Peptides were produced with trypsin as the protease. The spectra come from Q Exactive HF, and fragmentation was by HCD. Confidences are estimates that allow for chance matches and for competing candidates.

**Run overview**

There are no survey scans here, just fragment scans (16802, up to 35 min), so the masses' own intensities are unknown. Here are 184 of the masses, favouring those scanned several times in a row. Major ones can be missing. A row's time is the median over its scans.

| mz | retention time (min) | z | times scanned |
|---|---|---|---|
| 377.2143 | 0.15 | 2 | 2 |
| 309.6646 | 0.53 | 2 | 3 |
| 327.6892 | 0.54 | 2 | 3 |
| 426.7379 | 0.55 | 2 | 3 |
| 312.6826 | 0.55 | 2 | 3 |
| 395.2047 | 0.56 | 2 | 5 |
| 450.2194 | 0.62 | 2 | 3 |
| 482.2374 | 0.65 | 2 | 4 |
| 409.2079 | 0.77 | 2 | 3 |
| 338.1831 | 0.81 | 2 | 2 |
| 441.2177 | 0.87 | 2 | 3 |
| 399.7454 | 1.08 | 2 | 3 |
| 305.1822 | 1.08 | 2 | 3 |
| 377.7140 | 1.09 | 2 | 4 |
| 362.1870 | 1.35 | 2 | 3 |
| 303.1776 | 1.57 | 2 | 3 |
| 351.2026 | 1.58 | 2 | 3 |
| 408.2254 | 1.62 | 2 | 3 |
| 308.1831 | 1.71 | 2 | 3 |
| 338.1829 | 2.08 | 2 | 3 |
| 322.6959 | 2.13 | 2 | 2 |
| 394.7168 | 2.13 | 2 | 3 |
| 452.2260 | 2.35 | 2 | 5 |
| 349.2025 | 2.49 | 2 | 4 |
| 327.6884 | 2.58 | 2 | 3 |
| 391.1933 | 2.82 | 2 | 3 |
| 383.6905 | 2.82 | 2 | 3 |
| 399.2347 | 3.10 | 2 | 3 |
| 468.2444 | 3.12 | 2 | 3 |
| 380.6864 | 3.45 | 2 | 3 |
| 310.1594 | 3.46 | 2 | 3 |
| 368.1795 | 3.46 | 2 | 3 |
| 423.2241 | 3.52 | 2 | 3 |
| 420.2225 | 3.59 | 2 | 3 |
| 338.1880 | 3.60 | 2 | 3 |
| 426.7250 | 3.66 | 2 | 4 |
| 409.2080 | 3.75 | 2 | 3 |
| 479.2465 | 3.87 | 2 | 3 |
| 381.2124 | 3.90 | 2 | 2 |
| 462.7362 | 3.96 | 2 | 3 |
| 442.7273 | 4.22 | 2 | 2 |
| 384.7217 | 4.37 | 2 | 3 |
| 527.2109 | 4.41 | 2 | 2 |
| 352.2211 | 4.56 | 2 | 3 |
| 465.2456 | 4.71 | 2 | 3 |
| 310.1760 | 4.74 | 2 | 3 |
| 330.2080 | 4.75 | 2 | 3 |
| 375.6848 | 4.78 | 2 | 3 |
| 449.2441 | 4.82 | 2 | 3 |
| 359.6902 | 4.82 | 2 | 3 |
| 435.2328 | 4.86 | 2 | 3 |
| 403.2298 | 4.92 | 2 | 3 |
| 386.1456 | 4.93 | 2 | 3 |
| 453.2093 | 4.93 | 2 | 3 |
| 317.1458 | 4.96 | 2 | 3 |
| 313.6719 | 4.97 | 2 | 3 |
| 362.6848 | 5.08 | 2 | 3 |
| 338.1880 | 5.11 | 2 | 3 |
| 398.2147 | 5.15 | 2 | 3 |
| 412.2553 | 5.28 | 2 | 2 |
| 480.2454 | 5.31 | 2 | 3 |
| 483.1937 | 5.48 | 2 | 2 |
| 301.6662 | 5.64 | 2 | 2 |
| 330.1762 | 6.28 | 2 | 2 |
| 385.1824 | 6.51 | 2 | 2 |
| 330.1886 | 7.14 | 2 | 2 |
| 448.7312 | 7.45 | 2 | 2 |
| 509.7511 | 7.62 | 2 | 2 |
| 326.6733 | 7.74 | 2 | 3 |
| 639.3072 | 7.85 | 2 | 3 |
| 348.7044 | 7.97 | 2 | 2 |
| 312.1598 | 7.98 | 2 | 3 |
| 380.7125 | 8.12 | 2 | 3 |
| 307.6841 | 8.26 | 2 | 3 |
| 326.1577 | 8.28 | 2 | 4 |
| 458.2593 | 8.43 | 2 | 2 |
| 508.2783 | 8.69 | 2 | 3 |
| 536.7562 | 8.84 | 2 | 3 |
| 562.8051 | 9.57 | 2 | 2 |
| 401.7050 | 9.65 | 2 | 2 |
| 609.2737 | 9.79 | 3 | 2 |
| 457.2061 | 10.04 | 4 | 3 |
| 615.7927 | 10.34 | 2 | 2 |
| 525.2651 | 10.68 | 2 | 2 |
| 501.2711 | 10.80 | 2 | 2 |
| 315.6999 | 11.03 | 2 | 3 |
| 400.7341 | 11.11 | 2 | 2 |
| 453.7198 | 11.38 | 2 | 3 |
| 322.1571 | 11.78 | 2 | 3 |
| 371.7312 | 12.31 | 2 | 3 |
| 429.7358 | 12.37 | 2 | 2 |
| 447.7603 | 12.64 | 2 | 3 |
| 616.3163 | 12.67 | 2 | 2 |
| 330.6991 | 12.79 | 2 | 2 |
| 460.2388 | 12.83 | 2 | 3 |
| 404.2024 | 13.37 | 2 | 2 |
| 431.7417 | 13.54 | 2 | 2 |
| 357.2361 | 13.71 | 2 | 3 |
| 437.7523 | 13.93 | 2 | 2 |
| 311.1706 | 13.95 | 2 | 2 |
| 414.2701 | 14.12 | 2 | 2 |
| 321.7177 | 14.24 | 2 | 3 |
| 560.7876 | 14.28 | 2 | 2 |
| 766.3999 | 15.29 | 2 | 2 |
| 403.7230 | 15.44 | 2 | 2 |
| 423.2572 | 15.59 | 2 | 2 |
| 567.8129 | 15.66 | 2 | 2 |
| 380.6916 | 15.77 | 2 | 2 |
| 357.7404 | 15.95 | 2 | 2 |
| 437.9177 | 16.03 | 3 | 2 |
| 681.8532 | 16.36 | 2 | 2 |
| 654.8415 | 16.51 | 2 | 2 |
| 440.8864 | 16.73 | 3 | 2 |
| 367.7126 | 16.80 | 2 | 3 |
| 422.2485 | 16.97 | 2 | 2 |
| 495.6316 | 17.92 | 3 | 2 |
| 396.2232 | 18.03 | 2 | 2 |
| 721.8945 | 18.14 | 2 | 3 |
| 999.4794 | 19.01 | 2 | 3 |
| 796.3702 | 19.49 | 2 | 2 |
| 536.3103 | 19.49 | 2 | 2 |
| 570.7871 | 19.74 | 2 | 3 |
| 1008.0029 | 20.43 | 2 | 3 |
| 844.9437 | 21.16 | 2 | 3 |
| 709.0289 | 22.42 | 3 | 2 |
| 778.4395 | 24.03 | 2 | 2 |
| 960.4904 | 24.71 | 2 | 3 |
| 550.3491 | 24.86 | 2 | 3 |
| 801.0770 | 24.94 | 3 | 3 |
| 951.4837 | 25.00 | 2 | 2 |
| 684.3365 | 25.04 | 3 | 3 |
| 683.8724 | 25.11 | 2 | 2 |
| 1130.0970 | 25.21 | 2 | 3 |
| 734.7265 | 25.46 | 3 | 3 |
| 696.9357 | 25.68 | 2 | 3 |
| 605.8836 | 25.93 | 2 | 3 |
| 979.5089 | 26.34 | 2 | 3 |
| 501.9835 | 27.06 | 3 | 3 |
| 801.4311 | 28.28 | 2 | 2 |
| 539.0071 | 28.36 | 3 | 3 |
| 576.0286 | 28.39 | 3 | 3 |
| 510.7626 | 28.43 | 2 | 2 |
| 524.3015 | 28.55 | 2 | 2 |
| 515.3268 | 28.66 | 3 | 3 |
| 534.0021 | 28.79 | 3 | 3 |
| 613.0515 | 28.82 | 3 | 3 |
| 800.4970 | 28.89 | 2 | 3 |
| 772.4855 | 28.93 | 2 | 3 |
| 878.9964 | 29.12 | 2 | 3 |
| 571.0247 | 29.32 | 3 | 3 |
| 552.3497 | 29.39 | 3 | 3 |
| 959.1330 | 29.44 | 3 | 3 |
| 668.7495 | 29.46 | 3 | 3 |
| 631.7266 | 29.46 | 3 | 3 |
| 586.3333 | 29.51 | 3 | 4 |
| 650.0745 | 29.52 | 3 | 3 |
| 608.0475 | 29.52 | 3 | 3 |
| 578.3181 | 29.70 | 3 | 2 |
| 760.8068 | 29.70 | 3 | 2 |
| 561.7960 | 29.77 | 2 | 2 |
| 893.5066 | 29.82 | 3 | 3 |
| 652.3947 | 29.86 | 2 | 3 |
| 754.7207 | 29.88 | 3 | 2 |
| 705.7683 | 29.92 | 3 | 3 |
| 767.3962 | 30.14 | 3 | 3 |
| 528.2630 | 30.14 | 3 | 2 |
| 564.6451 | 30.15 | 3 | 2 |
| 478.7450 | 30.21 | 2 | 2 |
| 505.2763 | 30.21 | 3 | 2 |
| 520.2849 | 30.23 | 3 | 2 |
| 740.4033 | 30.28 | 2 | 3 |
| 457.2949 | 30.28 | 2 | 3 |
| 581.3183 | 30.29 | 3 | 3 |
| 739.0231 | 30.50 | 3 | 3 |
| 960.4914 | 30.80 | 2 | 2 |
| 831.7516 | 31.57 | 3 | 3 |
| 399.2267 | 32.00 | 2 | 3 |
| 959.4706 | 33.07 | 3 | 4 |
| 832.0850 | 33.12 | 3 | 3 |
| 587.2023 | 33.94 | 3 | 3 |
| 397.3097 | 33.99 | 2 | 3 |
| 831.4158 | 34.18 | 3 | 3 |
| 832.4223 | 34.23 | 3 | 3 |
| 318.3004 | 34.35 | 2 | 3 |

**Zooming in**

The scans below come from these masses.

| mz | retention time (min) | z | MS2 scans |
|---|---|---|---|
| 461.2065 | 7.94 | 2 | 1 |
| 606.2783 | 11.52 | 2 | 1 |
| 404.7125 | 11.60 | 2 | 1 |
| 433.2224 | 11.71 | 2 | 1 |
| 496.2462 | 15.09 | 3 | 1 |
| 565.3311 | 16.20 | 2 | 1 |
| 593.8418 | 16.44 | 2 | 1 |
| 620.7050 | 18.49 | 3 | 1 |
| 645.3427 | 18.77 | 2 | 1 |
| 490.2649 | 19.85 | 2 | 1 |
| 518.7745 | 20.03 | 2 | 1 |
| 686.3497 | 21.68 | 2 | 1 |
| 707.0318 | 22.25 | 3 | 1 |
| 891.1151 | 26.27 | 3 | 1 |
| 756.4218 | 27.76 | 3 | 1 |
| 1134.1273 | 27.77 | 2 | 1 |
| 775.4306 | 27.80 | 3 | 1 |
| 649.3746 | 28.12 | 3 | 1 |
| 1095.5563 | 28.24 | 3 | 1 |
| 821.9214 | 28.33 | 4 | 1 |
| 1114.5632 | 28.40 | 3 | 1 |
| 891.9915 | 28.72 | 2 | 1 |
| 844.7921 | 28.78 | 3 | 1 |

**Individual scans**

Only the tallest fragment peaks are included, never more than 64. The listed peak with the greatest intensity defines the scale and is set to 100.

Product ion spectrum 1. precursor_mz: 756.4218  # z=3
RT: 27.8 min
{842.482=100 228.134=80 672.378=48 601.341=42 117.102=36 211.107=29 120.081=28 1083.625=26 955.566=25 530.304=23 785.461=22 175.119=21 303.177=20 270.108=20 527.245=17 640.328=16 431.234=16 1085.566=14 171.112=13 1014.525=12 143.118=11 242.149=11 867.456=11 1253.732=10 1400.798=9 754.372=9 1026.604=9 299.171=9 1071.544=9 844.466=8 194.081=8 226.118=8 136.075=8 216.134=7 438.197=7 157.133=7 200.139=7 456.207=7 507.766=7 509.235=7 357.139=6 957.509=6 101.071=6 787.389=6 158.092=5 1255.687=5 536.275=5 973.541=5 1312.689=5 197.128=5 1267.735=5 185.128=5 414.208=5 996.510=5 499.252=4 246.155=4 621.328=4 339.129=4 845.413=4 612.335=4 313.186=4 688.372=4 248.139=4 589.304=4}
Assigned peaks: 175.119: y1 +R, 246.155: y2 +A, 303.177: y3 +G, 431.234: y4 +Q, 530.304: y5 +V, 601.341: y6 +A, 672.378: y7 +A, 785.461: y8 +L, 842.482: y9 +G, 955.566: y10 +I, 1026.604: y11 +A, 1083.625: y12 +G, 1253.732: y14 +GL, 1400.798: y15 +F, 228.134: b2 +VQ, 754.372: b8, 867.456: b9 +I, 1014.525: b10 +F, 1071.544: b11 +G, 1312.689: b14 +LGA, 158.092: y1-NH3, 414.208: y4-NH3, 211.107: b2-NH3, 996.510: b10-H2O, 200.139: a2, 143.118: internal VA-CO, 157.133: internal AI-CO, 171.112: internal VA, 185.128: internal AI, 226.118: internal QP, 242.149: internal LGA, 270.108: internal PGD, 299.171: internal AVQ, 313.186: internal GLAA, 357.139: internal PGDS, 456.207: internal PGDSV, 527.245: internal PGDSVA, 101.071: imm Q, 120.081: imm F
Peptide matches:
  VQPGDSVAIFGLGAIGLAAVQGAR (0.99)

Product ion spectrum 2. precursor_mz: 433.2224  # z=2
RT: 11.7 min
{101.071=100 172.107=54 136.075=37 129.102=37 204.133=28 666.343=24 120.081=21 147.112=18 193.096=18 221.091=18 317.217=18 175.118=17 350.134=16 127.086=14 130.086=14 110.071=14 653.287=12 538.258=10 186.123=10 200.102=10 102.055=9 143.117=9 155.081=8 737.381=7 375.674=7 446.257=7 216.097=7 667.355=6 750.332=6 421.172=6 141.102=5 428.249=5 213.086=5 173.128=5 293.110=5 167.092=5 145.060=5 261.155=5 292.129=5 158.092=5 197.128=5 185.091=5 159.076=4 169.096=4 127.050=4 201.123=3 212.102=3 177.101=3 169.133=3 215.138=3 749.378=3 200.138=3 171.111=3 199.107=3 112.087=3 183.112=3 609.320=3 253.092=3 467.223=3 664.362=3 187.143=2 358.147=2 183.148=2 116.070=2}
Assigned peaks: 147.112: y1 +K, 204.133: y2 +G, 317.217: y3 +L, 446.257: y4 +E, 609.320: y5 +Y, 666.343: y6 +G, 737.381: y7 +A, 200.102: b2 +(cam)-AA, 129.102: y1-H2O, 130.086: y1-NH3, 186.123: y2-H2O, 428.249: y4-H2O, 101.071: a1, 172.107: a2, 143.117: internal LG-CO, 171.111: internal LG, 193.096: internal GY-CO, 221.091: internal GY, 292.129: internal AGY, 293.110: internal YE, 350.134: internal GYE, 421.172: internal AGYE, 102.055: imm E, 136.075: imm Y
Peptide matches:
  (cam)-AAGYELGK (0.90)

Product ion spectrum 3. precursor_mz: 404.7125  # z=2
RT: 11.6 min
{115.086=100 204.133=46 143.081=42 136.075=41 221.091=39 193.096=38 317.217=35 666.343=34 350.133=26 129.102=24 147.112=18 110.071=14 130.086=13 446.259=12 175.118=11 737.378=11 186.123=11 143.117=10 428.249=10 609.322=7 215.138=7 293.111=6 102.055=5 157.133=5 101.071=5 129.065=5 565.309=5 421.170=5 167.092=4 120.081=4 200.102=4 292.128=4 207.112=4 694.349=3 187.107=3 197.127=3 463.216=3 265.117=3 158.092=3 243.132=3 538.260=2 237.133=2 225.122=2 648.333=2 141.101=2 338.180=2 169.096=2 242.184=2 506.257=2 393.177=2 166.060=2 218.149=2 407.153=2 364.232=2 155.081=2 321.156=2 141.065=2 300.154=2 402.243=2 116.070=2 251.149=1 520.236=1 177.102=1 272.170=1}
Against scan 2, the neutral mass is about 57.02 Da lighter. Shared peaks include scan 2's y1, y2, y3, y4, y5, y6 and y7. Shifted by that mass: scan 2's b2 to 143.081.
Assigned peaks: 147.112: y1 +K, 204.133: y2 +G, 317.217: y3 +L, 446.259: y4 +E, 609.322: y5 +Y, 666.343: y6 +G, 737.378: y7 +A, 143.081: b2 +AA, 200.102: b3 +G, 129.102: y1-H2O, 130.086: y1-NH3, 186.123: y2-H2O, 187.107: y2-NH3, 428.249: y4-H2O, 648.333: y6-H2O, 115.086: a2, 101.071: internal AG-CO, 129.065: internal AG, 193.096: internal GY-CO, 215.138: internal EL-CO, 221.091: internal GY, 225.122: internal EL-H2O, 243.132: internal EL, 265.117: internal YE-CO, 292.128: internal AGY, 293.111: internal YE, 300.154: internal ELG, 350.133: internal GYE, 421.170: internal AGYE, 463.216: internal GYEL, 102.055: imm E, 136.075: imm Y
Peptide matches:
  AAGYELGK (0.99)

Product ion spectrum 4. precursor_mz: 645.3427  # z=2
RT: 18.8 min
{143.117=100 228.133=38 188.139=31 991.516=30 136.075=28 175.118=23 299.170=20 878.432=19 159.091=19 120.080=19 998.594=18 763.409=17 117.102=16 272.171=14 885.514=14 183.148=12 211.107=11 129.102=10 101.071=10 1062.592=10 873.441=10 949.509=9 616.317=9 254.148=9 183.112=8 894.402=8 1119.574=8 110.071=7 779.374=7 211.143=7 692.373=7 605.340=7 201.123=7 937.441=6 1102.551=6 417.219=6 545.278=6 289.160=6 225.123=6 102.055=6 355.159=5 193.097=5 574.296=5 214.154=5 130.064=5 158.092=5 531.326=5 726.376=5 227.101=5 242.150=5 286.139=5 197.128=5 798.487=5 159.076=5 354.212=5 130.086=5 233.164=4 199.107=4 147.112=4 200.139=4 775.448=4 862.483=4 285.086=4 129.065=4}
Assigned peaks: 175.118: y1 +R, 605.340: y5, 692.373: y6 +S, 763.409: y7 +A, 878.432: y8 +D, 991.516: y9 +L, 1119.574: y10 +Q, 299.170: b2 +(cam)-LQ, 158.092: y1-NH3, 354.212: y3-NH3, 1102.551: y10-NH3, 143.117: a1, 101.071: imm Q, 120.080: imm F
Peptide matches:
  (cam)-LQLDASFSPVR (0.85)

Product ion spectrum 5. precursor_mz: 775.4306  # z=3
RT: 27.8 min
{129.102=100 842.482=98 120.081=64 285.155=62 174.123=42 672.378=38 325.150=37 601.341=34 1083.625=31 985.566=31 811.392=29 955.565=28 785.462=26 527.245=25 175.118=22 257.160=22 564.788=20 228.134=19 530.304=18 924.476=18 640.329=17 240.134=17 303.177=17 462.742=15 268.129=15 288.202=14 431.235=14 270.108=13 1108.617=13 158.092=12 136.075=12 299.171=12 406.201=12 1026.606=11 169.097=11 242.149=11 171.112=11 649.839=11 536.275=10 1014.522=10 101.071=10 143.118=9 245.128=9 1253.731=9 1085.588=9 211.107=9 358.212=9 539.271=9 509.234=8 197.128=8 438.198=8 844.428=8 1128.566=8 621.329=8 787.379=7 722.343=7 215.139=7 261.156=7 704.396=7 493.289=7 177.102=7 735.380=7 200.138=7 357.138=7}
Assigned peaks: 175.118: y1 +R, 303.177: y3 +GA, 431.235: y4 +Q, 530.304: y5 +V, 601.341: y6 +A, 672.378: y7 +A, 785.462: y8 +L, 842.482: y9 +G, 955.565: y10 +I, 1026.606: y11 +A, 1083.625: y12 +G, 1253.731: y14 +GL, 285.155: b2 +(cam)-VQ, 811.392: b8, 924.476: b9 +I, 1128.566: b11 +FG, 158.092: y1-NH3, 268.129: b2-NH3, 722.343: b7-H2O, 129.102: a1, 257.160: a2, 143.118: internal VA-CO, 171.112: internal VA, 200.138: internal VQ-CO, 228.134: internal VQ, 242.149: internal LGA, 270.108: internal PGD, 299.171: internal AVQ, 357.138: internal PGDS, 527.245: internal PGDSVA, 101.071: imm Q, 120.081: imm F
Peptide matches:
  (cam)-VQPGDSVAIFGLGAIGLAAVQGAR (0.20)
  VQPGD(cam)SVAIFGLGAIGLAAVQGAR (0.10)
Localization is not certain.

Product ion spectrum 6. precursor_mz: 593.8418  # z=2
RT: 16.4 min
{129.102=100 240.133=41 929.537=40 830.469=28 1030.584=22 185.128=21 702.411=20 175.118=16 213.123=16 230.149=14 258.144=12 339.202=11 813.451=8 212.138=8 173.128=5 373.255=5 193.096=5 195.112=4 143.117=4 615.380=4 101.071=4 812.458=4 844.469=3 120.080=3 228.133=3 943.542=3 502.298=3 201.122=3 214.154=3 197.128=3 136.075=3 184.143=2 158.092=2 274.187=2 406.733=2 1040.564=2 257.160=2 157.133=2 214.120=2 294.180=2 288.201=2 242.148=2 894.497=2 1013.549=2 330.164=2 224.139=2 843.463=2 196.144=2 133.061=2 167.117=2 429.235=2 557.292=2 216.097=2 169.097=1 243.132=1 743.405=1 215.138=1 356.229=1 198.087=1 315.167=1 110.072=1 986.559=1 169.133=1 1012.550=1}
Assigned peaks: 175.118: y1 +R, 274.187: y2 +V, 373.255: y3 +V, 502.298: y4 +E, 615.380: y5 +L, 702.411: y6 +S, 830.469: y7 +Q, 929.537: y8 +V, 1030.584: y9 +T, 258.144: b2 +(cam)-VT, 158.092: y1-NH3, 257.160: y2-NH3, 356.229: y3-NH3, 812.458: y7-H2O, 813.451: y7-NH3, 406.733: y7-H2O^2+, 1013.549: y9-NH3, 240.133: b2-H2O, 339.202: b3-H2O, 129.102: a1, 230.149: a2, 173.128: internal TV-CO, 198.087: internal QS-H2O, 201.122: internal TV, 215.138: internal LE-CO, 216.097: internal QS, 228.133: internal VQ, 243.132: internal LE, 315.167: internal VQS, 330.164: internal SLE, 429.235: internal SLEV, 101.071: imm Q
Peptide matches:
  (cam)-VTVQSLEVVR (0.85)

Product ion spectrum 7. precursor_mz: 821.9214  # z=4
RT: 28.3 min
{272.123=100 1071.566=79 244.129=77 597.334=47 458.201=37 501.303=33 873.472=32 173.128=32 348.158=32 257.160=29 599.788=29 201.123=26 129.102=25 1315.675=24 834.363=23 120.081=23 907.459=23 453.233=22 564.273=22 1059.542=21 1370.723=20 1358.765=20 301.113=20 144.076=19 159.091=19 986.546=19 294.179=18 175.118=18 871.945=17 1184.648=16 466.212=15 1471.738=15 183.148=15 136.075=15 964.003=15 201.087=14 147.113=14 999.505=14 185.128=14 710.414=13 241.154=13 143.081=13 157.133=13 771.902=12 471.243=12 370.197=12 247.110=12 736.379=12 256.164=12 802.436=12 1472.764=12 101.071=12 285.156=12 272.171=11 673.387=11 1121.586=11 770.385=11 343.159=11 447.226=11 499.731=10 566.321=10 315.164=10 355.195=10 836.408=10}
Assigned peaks: 147.113: y1 +K, 501.303: y4 +PEK, 673.387: y6 +AT, 802.436: y7 +E, 873.472: y8 +A, 986.546: y9 +L, 1315.675: y12 +DDV, 736.379: y14^2+ +GV, 771.902: y15^2+ +A, 871.945: y17^2+ +AE, 907.459: y18^2+ +A, 964.003: y19^2+ +I, 201.123: b2 +TV, 348.158: b3 +M(ox), 447.226: b4 +V, 834.363: b8, 1471.738: b15, 129.102: y1-H2O, 173.128: a2, 244.129: internal TAA, 256.164: internal AAI, 272.123: internal AAE, 315.164: internal TAAA, 343.159: internal AAEA, 355.195: internal PEK
Peptide matches:
  TVM(ox)VTGDNPLTAAAIAAEAGVDDVLAEATPEKK (0.99)

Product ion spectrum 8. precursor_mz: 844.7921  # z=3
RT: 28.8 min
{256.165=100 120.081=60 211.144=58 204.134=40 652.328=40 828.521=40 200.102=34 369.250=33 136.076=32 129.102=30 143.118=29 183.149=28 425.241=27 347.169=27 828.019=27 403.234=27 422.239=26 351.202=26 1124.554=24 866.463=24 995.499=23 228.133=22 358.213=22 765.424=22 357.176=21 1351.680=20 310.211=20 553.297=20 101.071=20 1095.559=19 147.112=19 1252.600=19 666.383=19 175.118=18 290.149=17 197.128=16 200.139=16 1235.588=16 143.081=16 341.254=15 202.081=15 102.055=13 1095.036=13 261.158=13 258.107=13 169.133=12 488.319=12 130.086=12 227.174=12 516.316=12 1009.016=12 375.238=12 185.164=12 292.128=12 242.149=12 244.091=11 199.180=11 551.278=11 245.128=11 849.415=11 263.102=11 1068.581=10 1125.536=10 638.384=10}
Assigned peaks: 147.112: y1 +K, 204.134: y2 +G, 351.202: y3 +F, 422.239: y4 +A, 551.278: y5 +E, 652.328: y6 +T, 866.463: y8 +TL, 995.499: y9 +E, 1124.554: y10 +E, 1252.600: y11 +Q, 1351.680: y12 +V, 1009.016: y19^2+, 143.081: b2 +AA, 256.165: b3 +L, 369.250: b4 +L, 516.316: b5 +F, 129.102: y1-H2O, 130.086: y1-NH3, 1235.588: y11-NH3, 341.254: a4, 488.319: a5, 242.149: internal AGI, 244.091: internal DAG, 310.211: internal PLV, 357.176: internal VQE, 358.213: internal LFP, 425.241: internal PLVD, 553.297: internal PLVDAG, 101.071: imm Q, 102.055: imm E, 120.081: imm F
Peptide matches:
  AALLFPLVDAGIVQEETLTEAFGK (0.99)

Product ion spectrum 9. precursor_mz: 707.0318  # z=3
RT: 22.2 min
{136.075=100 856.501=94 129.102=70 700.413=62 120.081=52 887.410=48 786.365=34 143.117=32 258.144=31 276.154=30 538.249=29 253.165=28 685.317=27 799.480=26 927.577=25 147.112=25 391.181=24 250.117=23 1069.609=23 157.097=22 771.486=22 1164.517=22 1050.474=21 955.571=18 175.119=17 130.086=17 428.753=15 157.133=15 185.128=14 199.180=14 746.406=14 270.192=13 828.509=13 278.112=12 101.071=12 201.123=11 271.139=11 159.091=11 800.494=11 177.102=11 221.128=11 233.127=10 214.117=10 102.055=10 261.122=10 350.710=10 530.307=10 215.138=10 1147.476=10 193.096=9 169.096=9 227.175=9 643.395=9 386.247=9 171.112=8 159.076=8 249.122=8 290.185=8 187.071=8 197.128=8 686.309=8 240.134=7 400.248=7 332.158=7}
Assigned peaks: 147.112: y1 +K, 276.154: y2 +E, 391.181: y3 +D, 538.249: y4 +F, 685.317: y5 +F, 786.365: y6 +T, 887.410: y7 +T, 1050.474: y8 +Y, 1164.517: y9 +N, 270.192: b2 +LR, 530.307: b4 +PY, 643.395: b5 +L, 700.413: b6 +G, 350.710: b6^2+, 799.480: b7 +V, 400.248: b7^2+, 856.501: b8 +G, 428.753: b8^2+, 955.571: b9 +V, 1069.609: b10 +N, 129.102: y1-H2O, 130.086: y1-NH3, 258.144: y2-H2O, 253.165: b2-NH3, 175.119: b3-H2O^2+, 771.486: a7, 828.509: a8, 927.577: a9, 143.117: internal LG-CO, 157.097: internal GV, 171.112: internal LG, 214.117: internal VN, 221.128: internal TF-CO, 233.127: internal PY-CO, 249.122: internal TF, 250.117: internal NY-CO, 261.122: internal PY, 271.139: internal GVN, 278.112: internal NY, 102.055: imm E, 120.081: imm F, 136.075: imm Y
Peptide matches:
  LRPYLGVGVNYTTFFDEK (0.99)

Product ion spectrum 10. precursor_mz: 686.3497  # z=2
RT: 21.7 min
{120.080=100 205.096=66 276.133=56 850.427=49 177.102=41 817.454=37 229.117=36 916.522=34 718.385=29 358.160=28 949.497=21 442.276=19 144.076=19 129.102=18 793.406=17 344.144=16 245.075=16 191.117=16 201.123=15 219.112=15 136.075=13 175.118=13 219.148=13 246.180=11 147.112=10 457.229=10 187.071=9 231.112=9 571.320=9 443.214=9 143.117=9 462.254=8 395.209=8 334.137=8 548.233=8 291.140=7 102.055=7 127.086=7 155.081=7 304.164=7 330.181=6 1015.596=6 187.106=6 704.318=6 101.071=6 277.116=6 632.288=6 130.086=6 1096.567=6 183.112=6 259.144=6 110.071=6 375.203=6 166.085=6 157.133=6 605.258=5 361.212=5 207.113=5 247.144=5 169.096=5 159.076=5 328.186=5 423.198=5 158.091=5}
Assigned peaks: 147.112: y1 +K, 246.180: y2 +V, 462.254: y4 +TD, 793.406: y7 +PSF, 850.427: y8 +G, 949.497: y9 +V, 1096.567: y10 +F, 205.096: b2 +GF, 276.133: b3 +A, 423.198: b4 +F, 129.102: y1-H2O, 130.086: y1-NH3, 177.102: a2, 395.209: a4, 127.086: internal GP-CO, 155.081: internal GP, 191.117: internal FA-CO, 219.112: internal FA, 219.148: internal FV-CO, 247.144: internal FV, 304.164: internal FVG, 375.203: internal AFVG, 548.233: internal PSFTD, 120.080: imm F
Peptide matches:
  GFAFVGPSFTDVK (0.99)
Further peaks fit a co-eluting peptide: IDEVVVFEPLGR (2+, m/z 686.88): 175.118: y1, 229.117: b2, 358.160: b3, 442.276: y4, 457.229: b4, 571.320: y5, 718.385: y6, 817.454: y7, 916.522: y8, 1015.596: y9

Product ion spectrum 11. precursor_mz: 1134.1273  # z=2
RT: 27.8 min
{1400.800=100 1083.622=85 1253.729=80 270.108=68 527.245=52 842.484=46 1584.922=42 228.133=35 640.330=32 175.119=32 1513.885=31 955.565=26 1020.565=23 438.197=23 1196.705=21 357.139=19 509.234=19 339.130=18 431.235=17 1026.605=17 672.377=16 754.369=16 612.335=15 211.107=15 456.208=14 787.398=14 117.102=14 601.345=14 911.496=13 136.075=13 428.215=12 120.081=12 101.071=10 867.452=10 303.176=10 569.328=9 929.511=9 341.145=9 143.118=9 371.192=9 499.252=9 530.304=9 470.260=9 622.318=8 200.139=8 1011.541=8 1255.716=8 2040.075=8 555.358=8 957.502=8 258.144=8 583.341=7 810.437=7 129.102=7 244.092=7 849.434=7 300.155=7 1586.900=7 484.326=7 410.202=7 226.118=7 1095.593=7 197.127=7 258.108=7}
The same neutral mass as scan 1, at another charge and at about the same time. Recurring here: scan 1's y6, y7, y9, y10, y11, y12, y14 and y15.
Assigned peaks: 175.119: y1 +R, 303.176: y3 +GA, 431.235: y4 +Q, 530.304: y5 +V, 601.345: y6 +A, 672.377: y7 +A, 842.484: y9 +GL, 955.565: y10 +I, 1026.605: y11 +A, 1083.622: y12 +G, 1196.705: y13 +L, 1253.729: y14 +G, 1400.800: y15 +F, 1513.885: y16 +I, 1584.922: y17 +A, 1020.565: y22^2+, 228.133: b2 +VQ, 754.369: b8, 867.452: b9 +I, 211.107: b2-NH3, 200.139: a2, 226.118: internal QP, 258.144: internal SVA, 270.108: internal PGD, 357.139: internal PGDS, 456.208: internal PGDSV, 527.245: internal PGDSVA, 101.071: imm Q, 120.081: imm F
Peptide matches:
  VQPGDSVAIFGLGAIGLAAVQGAR (0.99)

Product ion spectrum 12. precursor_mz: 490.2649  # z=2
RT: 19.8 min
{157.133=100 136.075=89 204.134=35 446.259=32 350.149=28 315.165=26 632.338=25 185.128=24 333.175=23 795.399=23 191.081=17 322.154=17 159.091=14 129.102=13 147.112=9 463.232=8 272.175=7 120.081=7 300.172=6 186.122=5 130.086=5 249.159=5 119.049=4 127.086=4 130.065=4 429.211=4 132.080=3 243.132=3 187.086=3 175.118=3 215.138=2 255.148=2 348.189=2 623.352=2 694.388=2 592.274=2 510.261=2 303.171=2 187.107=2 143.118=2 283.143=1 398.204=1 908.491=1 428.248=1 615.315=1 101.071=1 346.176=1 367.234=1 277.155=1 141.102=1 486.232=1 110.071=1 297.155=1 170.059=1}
Assigned peaks: 147.112: y1 +K, 204.134: y2 +G, 333.175: y3 +E, 446.259: y4 +L, 632.338: y5 +W, 795.399: y6 +Y, 398.204: y6^2+, 908.491: y7 +L, 185.128: b2 +AL, 348.189: b3 +Y, 129.102: y1-H2O, 130.086: y1-NH3, 186.122: y2-H2O, 187.107: y2-NH3, 315.165: y3-H2O, 428.248: y4-H2O, 615.315: y5-NH3, 157.133: a2, 215.138: internal LE-CO, 243.132: internal LE, 249.159: internal LY-CO, 272.175: internal WL-CO, 277.155: internal LY, 300.172: internal WL, 322.154: internal YW-CO, 350.149: internal YW, 429.211: internal WLE, 463.232: internal LYW, 486.232: internal WLEG, 592.274: internal YWLE, 136.075: imm Y, 159.091: imm W
Peptide matches:
  ALYWLEGK (0.99)

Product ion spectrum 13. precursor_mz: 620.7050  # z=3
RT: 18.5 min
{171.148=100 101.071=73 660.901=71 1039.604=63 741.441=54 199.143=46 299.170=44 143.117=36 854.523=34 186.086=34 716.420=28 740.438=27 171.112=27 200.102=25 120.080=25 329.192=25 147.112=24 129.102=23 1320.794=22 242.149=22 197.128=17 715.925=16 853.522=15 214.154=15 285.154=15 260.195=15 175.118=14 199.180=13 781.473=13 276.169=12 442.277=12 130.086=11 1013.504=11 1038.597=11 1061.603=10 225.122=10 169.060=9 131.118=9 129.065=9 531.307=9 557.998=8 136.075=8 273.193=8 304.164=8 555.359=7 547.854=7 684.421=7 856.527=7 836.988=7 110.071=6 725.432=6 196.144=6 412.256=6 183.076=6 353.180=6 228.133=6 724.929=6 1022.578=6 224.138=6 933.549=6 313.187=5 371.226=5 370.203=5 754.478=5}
Assigned peaks: 147.112: y1 +K, 260.195: y2 +L, 754.478: y7, 547.854: y10^2+ +ALR, 1320.794: y12 +PE, 660.901: y12^2+, 724.929: y13^2+ +Q, 781.473: y14^2+ +L, 171.112: b2 +VA, 299.170: b3 +Q, 412.256: b4 +L, 129.102: y1-H2O, 130.086: y1-NH3, 371.226: y3-NH3, 715.925: y13-H2O^2+, 716.420: y13-NH3^2+, 836.988: y15-NH3^2+, 143.117: a2, 285.154: internal GVQ, 313.187: internal AQL, 101.071: imm Q, 725.432: y13^2+ M+1
Peptide matches:
  VAQLQPEALRPLGVQLK (0.99)

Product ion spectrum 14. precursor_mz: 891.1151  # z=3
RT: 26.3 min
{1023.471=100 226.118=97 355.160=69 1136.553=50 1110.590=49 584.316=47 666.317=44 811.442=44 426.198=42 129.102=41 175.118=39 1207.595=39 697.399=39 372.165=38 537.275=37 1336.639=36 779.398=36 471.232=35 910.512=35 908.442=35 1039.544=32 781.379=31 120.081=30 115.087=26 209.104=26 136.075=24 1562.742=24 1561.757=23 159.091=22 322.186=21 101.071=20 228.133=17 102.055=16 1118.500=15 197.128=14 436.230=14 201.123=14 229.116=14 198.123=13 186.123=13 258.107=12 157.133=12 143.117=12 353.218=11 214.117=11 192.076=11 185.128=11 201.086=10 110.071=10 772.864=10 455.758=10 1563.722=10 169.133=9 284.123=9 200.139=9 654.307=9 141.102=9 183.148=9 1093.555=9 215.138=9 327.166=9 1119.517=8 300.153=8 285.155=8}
Assigned peaks: 175.118: y1 +R, 322.186: y2 +F, 436.230: y3 +N, 537.275: y4 +T, 666.317: y5 +E, 779.398: y6 +L, 908.442: y7 +E, 1023.471: y8 +D, 1136.553: y9 +I, 1207.595: y10 +A, 1336.639: y11 +E, 1561.757: y13 +PQ, 781.379: y13^2+, 209.104: b2 +AH, 372.165: b3 +Y, 471.232: b4 +V, 584.316: b5 +L, 697.399: b6 +L, 811.442: b7 +N, 910.512: b8 +V, 455.758: b8^2+, 1039.544: b9 +E, 1110.590: b10 +A, 1119.517: y9-NH3, 772.864: y13-NH3^2+, 1093.555: b10-NH3, 157.133: internal AI-CO, 185.128: internal AI, 186.123: internal NV-CO, 198.123: internal PQ-CO, 200.139: internal LN-CO, 201.086: internal EA, 201.123: internal VE-CO, 214.117: internal NV, 226.118: internal PQ, 228.133: internal LN, 229.116: internal VE, 258.107: internal QE, 300.153: internal VEA, 355.160: internal PQE, 426.198: internal EAPQ, 654.307: internal PQEAID, 101.071: imm Q, 102.055: imm E, 110.071: imm H, 120.081: imm F, 136.075: imm Y
Peptide matches:
  AHYVLLNVEAPQEAIDELETNFR (0.99)

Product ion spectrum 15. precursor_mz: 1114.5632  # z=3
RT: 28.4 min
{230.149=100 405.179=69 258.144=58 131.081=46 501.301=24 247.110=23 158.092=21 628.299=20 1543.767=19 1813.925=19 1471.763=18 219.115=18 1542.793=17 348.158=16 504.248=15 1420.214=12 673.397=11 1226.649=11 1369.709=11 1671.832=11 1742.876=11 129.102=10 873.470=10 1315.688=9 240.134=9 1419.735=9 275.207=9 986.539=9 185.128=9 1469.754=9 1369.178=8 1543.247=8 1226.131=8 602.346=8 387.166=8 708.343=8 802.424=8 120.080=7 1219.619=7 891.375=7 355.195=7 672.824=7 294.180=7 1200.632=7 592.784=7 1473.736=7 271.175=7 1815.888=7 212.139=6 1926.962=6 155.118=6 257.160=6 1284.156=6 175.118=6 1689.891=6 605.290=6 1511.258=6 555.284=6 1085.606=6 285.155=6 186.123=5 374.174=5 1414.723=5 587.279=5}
Against scan 7, the neutral mass is about 57.01 Da heavier. The peaks in common include scan 7's y4, y6, y7, y8, y9 and y12. Shifted by that mass: that scan's b3 to 405.179, b4 to 504.248, b8 to 891.375.
Assigned peaks: 275.207: y2 +KK, 501.301: y4 +PE, 602.346: y5 +T, 673.397: y6 +A, 802.424: y7 +E, 873.470: y8 +A, 986.539: y9 +L, 1085.606: y10 +V, 1200.632: y11 +D, 1315.688: y12 +D, 1414.723: y13 +V, 1471.763: y14 +G, 1542.793: y15 +A, 1671.832: y16 +E, 1742.876: y17 +A, 1813.925: y18 +A, 1926.962: y19 +I, 1226.131: y25^2+, 1369.178: y28^2+ +GDN, 1419.735: y29^2+ +T, 258.144: b2 +(cam)-TV, 405.179: b3 +M(ox), 504.248: b4 +V, 605.290: b5 +T, 891.375: b8 +GDN, 129.102: y1-H2O, 240.134: b2-H2O, 387.166: b3-H2O, 587.279: b5-H2O, 131.081: a1, 230.149: a2, 185.128: internal AI, 219.115: internal VM(ox)-CO, 247.110: internal VM(ox), 348.158: internal M(ox)VT, 355.195: internal PEK
Peptide matches:
  (cam)-TVM(ox)VTGDNPLTAAAIAAEAGVDDVLAEATPEKK (0.70)

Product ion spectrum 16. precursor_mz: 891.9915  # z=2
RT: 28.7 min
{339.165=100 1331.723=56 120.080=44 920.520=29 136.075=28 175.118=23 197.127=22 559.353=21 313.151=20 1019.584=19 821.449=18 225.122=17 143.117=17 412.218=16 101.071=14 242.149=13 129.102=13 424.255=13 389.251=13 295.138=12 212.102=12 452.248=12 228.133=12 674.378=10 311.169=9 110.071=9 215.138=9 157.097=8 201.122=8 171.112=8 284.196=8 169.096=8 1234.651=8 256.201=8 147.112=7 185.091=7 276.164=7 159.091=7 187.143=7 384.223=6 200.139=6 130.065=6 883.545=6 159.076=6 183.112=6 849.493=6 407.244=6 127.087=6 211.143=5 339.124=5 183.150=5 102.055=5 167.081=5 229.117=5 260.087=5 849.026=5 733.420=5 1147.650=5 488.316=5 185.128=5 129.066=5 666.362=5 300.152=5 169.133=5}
Assigned peaks: 175.118: y1 +R, 276.164: y2 +T, 389.251: y3 +L, 488.316: y4 +V, 559.353: y5 +A, 674.378: y6 +D, 821.449: y7 +F, 920.520: y8 +V, 1019.584: y9 +V, 1147.650: y10 +Q, 1331.723: y12 +PS, 666.362: y12^2+, 225.122: b2 +(pyro)-QL, 339.165: b3 +N, 452.248: b4 +L, 197.127: a2, 311.169: a3, 424.255: a4, 143.117: internal AV-CO, 157.097: internal PS-CO, 167.081: internal PS-H2O, 171.112: internal AV, 183.150: internal LP-CO, 185.091: internal PS, 187.143: internal LT-CO, 200.139: internal LN-CO, 211.143: internal LP, 215.138: internal LT, 228.133: internal LN, 284.196: internal AVL, 295.138: internal PSQ-H2O, 313.151: internal PSQ, 412.218: internal NLPS, 101.071: imm Q, 120.080: imm F
Peptide matches:
  (pyro)-QLNLPSQVVFDAVLTR (0.99)

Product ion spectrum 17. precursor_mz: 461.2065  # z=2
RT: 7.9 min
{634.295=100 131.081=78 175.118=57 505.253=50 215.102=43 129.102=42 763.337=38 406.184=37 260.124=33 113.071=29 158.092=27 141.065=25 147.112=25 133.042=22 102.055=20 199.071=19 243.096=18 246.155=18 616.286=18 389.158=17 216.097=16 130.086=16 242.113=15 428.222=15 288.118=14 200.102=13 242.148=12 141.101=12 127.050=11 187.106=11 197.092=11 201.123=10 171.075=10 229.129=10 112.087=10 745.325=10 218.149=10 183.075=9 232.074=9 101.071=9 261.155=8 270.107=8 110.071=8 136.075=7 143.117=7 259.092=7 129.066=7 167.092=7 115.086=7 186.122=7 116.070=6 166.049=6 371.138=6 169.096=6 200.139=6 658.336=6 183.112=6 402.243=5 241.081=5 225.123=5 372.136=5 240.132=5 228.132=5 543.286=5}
Assigned peaks: 175.118: y1 +R, 246.155: y2 +A, 406.184: y3 +C(cam), 505.253: y4 +V, 634.295: y5 +E, 763.337: y6 +E, 288.118: b2 +(cam)-TE, 158.092: y1-NH3, 229.129: y2-NH3, 389.158: y3-NH3, 616.286: y5-H2O, 745.325: y6-H2O, 270.107: b2-H2O, 131.081: a1, 260.124: a2, 232.074: internal C(cam)A, 241.081: internal EE-H2O, 259.092: internal EE, 102.055: imm E, 112.087: imm R-NH3, 133.042: imm C(cam)
Peptide matches:
  (cam)-TEEVC(cam)AR (0.90)

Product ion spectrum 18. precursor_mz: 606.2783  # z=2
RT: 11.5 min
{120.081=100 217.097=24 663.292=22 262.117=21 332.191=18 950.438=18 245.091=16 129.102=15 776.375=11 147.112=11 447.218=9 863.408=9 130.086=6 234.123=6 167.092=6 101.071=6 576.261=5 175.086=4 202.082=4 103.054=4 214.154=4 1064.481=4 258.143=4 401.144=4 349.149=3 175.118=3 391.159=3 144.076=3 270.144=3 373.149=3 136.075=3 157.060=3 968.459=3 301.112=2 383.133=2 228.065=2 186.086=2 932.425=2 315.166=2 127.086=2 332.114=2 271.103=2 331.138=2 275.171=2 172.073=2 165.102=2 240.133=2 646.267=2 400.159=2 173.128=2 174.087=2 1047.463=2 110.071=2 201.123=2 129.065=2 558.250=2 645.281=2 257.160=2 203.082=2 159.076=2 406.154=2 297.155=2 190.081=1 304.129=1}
Assigned peaks: 147.112: y1 +K, 275.171: y2 +Q, 332.191: y3 +G, 447.218: y4 +D, 576.261: y5 +E, 663.292: y6 +S, 776.375: y7 +L, 863.408: y8 +S, 950.438: y9 +S, 1064.481: y10 +N, 262.117: b2 +FN, 349.149: b3 +S, 129.102: y1-H2O, 130.086: y1-NH3, 257.160: y2-H2O, 258.143: y2-NH3, 315.166: y3-NH3, 558.250: y5-H2O, 645.281: y6-H2O, 646.267: y6-NH3, 932.425: y9-H2O, 1047.463: y10-NH3, 245.091: b2-NH3, 331.138: b3-H2O, 234.123: a2, 173.128: internal SL-CO, 174.087: internal NS-CO, 186.086: internal GQ, 201.123: internal SL, 202.082: internal NS, 301.112: internal DGQ, 101.071: imm Q, 120.081: imm F
Peptide matches:
  FNSSLSEDGQK (0.99)

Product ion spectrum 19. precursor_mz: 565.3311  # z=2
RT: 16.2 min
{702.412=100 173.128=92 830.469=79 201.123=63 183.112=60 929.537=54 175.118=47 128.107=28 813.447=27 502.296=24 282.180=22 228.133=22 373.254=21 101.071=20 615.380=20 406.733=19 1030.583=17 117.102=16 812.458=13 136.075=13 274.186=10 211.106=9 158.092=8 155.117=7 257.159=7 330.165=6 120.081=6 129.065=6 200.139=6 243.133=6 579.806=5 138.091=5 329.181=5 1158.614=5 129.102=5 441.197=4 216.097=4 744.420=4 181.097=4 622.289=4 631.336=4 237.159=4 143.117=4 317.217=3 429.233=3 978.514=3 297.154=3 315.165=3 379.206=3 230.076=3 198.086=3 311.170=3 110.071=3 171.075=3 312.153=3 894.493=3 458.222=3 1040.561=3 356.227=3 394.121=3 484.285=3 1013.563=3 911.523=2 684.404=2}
Compared with scan 6, this peptide measures about 57.02 Da lighter. The peaks in common include scan 6's y2, y3, y4, y5, y6, y7, y8 and y9. Moved by the same mass: that scan's b2 to 201.123.
Assigned peaks: 175.118: y1 +R, 274.186: y2 +V, 373.254: y3 +V, 502.296: y4 +E, 615.380: y5 +L, 702.412: y6 +S, 830.469: y7 +Q, 929.537: y8 +V, 1030.583: y9 +T, 201.123: b2 +VT, 158.092: y1-NH3, 257.159: y2-NH3, 356.227: y3-NH3, 484.285: y4-H2O, 684.404: y6-H2O, 812.458: y7-H2O, 813.447: y7-NH3, 406.733: y7-H2O^2+, 911.523: y8-H2O, 1013.563: y9-NH3, 183.112: b2-H2O, 282.180: b3-H2O, 173.128: a2, 198.086: internal QS-H2O, 200.139: internal VQ-CO, 216.097: internal QS, 228.133: internal VQ, 243.133: internal LE, 297.154: internal VQS-H2O, 311.170: internal TVQ-H2O, 312.153: internal SLE-H2O, 315.165: internal VQS, 329.181: internal TVQ, 330.165: internal SLE, 429.233: internal SLEV, 458.222: internal QSLE, 101.071: imm Q
Peptide matches:
  VTVQSLEVVR (0.99)

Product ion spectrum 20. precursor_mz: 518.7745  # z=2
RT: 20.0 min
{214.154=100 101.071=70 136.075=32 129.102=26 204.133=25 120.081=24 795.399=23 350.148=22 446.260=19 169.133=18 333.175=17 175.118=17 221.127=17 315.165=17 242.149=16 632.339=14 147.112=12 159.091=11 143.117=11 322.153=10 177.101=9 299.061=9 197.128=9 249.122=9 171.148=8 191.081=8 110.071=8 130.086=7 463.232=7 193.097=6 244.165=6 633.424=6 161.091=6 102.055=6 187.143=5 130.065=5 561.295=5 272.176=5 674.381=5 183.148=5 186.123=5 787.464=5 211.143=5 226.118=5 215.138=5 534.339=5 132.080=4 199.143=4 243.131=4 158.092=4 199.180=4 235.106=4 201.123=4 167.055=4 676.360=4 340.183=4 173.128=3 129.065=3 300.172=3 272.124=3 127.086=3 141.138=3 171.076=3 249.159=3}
Against scan 12, the neutral mass is about 57.02 Da heavier. The peaks in common include scan 12's y1, y2, y3, y4, y5 and y6. Moved by the same mass: scan 12's b2 to 242.149.
Assigned peaks: 147.112: y1 +K, 204.133: y2 +G, 333.175: y3 +E, 446.260: y4 +L, 632.339: y5 +W, 795.399: y6 +Y, 129.065: b1 +(cam)-A, 242.149: b2 +L, 129.102: y1-H2O, 130.086: y1-NH3, 186.123: y2-H2O, 315.165: y3-H2O, 101.071: a1, 214.154: a2, 215.138: internal LE-CO, 243.131: internal LE, 322.153: internal YW-CO, 350.148: internal YW, 463.232: internal LYW, 102.055: imm E, 136.075: imm Y, 159.091: imm W
Peptide matches:
  (cam)-ALYWLEGK (0.85)

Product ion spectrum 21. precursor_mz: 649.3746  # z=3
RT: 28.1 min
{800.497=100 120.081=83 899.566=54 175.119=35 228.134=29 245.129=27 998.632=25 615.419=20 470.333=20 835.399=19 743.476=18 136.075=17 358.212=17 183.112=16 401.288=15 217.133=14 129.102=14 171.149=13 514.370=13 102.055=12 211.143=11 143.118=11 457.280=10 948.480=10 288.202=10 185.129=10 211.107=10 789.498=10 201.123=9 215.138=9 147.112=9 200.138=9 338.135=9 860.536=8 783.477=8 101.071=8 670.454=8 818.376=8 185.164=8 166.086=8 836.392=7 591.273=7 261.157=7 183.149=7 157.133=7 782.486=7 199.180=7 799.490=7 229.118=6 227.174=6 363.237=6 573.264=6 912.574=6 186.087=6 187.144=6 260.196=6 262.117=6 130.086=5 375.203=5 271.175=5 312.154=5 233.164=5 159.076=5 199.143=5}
Assigned peaks: 175.119: y1 +R, 288.202: y2 +I, 401.288: y3 +L, 514.370: y4 +L, 615.419: y5 +T, 743.476: y6 +Q, 800.497: y7 +G, 899.566: y8 +V, 998.632: y9 +V, 228.134: b2 +LN, 375.203: b3 +F, 591.273: b5 +SE, 835.399: b7 +PF, 948.480: b8 +I, 271.175: y2-NH3, 363.237: y6-H2O^2+, 782.486: y7-H2O, 783.477: y7-NH3, 211.107: b2-NH3, 573.264: b5-H2O, 818.376: b7-NH3, 200.138: a2, 171.149: internal VV-CO, 186.087: internal GQ, 187.144: internal TL-CO, 199.143: internal VV, 199.180: internal LL-CO, 215.138: internal TL, 217.133: internal PF-CO, 227.174: internal LL, 233.164: internal FI-CO, 245.129: internal PF, 261.157: internal FI, 262.117: internal NF, 358.212: internal PFI, 457.280: internal PFIV, 101.071: imm Q, 102.055: imm E, 120.081: imm F
Peptide matches:
  LNFSEPFIVVGQTLLIR (0.99)

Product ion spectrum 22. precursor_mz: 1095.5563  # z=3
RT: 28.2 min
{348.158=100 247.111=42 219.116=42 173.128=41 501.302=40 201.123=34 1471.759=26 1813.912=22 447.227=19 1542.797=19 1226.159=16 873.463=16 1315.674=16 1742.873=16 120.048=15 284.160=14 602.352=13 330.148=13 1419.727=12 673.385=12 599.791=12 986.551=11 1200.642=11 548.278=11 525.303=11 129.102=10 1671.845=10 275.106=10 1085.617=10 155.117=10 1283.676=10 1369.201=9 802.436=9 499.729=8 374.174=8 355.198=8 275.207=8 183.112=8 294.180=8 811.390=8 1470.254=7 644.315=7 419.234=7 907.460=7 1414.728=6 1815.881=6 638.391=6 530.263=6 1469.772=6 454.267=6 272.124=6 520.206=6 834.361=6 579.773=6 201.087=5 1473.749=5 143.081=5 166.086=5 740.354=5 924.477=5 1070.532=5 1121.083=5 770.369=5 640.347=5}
Same neutral mass as scan 7, in a different charge state and at about the same time. Shared peaks include that scan's b15, y4, y6, y7, y8, y9, y12 and y18^2+.
Assigned peaks: 275.207: y2 +KK, 501.302: y4 +PE, 602.352: y5 +T, 673.385: y6 +A, 802.436: y7 +E, 873.463: y8 +A, 986.551: y9 +L, 1085.617: y10 +V, 1200.642: y11 +D, 1315.674: y12 +D, 1414.728: y13 +V, 1671.845: y16 +EAG, 907.460: y18^2+ +AA, 1121.083: y23^2+, 1226.159: y25^2+ +PL, 1369.201: y28^2+ +GDN, 1419.727: y29^2+ +T, 201.123: b2 +TV, 348.158: b3 +M(ox), 447.227: b4 +V, 548.278: b5 +T, 834.361: b8 +GDN, 1471.759: b15, 1542.797: b16 +A, 1742.873: b18 +AE, 1813.912: b19 +A, 129.102: y1-H2O, 183.112: b2-H2O, 284.160: b3-CH4SO, 330.148: b3-H2O, 530.263: b5-H2O, 770.369: b8-CH4SO, 173.128: a2, 419.234: a4, 143.081: internal AA, 201.087: internal AE, 219.116: internal VM(ox)-CO, 247.111: internal VM(ox), 272.124: internal AAE, 355.198: internal PEK, 454.267: internal PLTAA, 525.303: internal PLTAAA
Peptide matches:
  TVM(ox)VTGDNPLTAAAIAAEAGVDDVLAEATPEKK (0.99)

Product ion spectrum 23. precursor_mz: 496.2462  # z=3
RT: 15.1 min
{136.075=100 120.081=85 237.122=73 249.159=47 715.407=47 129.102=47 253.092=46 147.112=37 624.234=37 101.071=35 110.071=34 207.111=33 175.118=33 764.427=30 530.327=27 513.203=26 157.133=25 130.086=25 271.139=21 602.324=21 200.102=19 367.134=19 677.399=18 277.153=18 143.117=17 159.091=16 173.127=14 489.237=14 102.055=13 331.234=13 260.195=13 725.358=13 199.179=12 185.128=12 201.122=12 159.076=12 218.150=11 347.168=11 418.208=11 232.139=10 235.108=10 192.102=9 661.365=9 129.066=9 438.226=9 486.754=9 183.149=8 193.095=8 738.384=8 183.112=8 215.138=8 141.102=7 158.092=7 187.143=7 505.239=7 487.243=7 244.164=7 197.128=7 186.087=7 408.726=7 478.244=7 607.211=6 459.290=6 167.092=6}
Assigned peaks: 147.112: y1 +K, 260.195: y2 +I, 331.234: y3 +A, 459.290: y4 +Q, 530.327: y5 +A, 677.399: y6 +F, 764.427: y7 +S, 253.092: b2 +DH, 367.134: b3 +N, 624.234: b5 +EQ, 129.102: y1-H2O, 130.086: y1-NH3, 607.211: b5-NH3, 271.139: internal AQA, 347.168: internal FAQ, 418.208: internal FAQA, 101.071: imm Q, 102.055: imm E, 110.071: imm H, 120.081: imm F
Peptide matches:
  DHNEQVSFAQAIK (0.99)

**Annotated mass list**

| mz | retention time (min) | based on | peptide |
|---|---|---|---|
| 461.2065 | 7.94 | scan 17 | (cam)-TEEVC(cam)AR |
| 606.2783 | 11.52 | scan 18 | FNSSLSEDGQK |
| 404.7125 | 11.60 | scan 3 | AAGYELGK |
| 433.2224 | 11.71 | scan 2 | (cam)-AAGYELGK |
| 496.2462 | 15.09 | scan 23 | DHNEQVSFAQAIK |
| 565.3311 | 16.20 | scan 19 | VTVQSLEVVR |
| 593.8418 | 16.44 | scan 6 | (cam)-VTVQSLEVVR |
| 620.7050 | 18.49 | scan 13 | VAQLQPEALRPLGVQLK |
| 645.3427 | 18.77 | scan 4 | (cam)-LQLDASFSPVR |
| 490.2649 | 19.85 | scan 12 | ALYWLEGK |
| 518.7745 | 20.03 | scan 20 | (cam)-ALYWLEGK |
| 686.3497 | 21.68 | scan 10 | GFAFVGPSFTDVK |
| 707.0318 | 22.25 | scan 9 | LRPYLGVGVNYTTFFDEK |
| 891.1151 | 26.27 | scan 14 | AHYVLLNVEAPQEAIDELETNFR |
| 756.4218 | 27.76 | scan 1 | VQPGDSVAIFGLGAIGLAAVQGAR |
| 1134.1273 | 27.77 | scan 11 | VQPGDSVAIFGLGAIGLAAVQGAR |
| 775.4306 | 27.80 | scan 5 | (cam)-VQPGDSVAIFGLGAIGLAAVQGAR (only a guess) |
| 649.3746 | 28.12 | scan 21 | LNFSEPFIVVGQTLLIR |
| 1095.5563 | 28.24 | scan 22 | TVM(ox)VTGDNPLTAAAIAAEAGVDDVLAEATPEKK |
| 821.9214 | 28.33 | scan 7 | TVM(ox)VTGDNPLTAAAIAAEAGVDDVLAEATPEKK |
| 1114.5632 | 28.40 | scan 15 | (cam)-TVM(ox)VTGDNPLTAAAIAAEAGVDDVLAEATPEKK (uncertain) |
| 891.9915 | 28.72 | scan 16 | (pyro)-QLNLPSQVVFDAVLTR |
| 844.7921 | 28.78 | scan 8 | AALLFPLVDAGIVQEETLTEAFGK |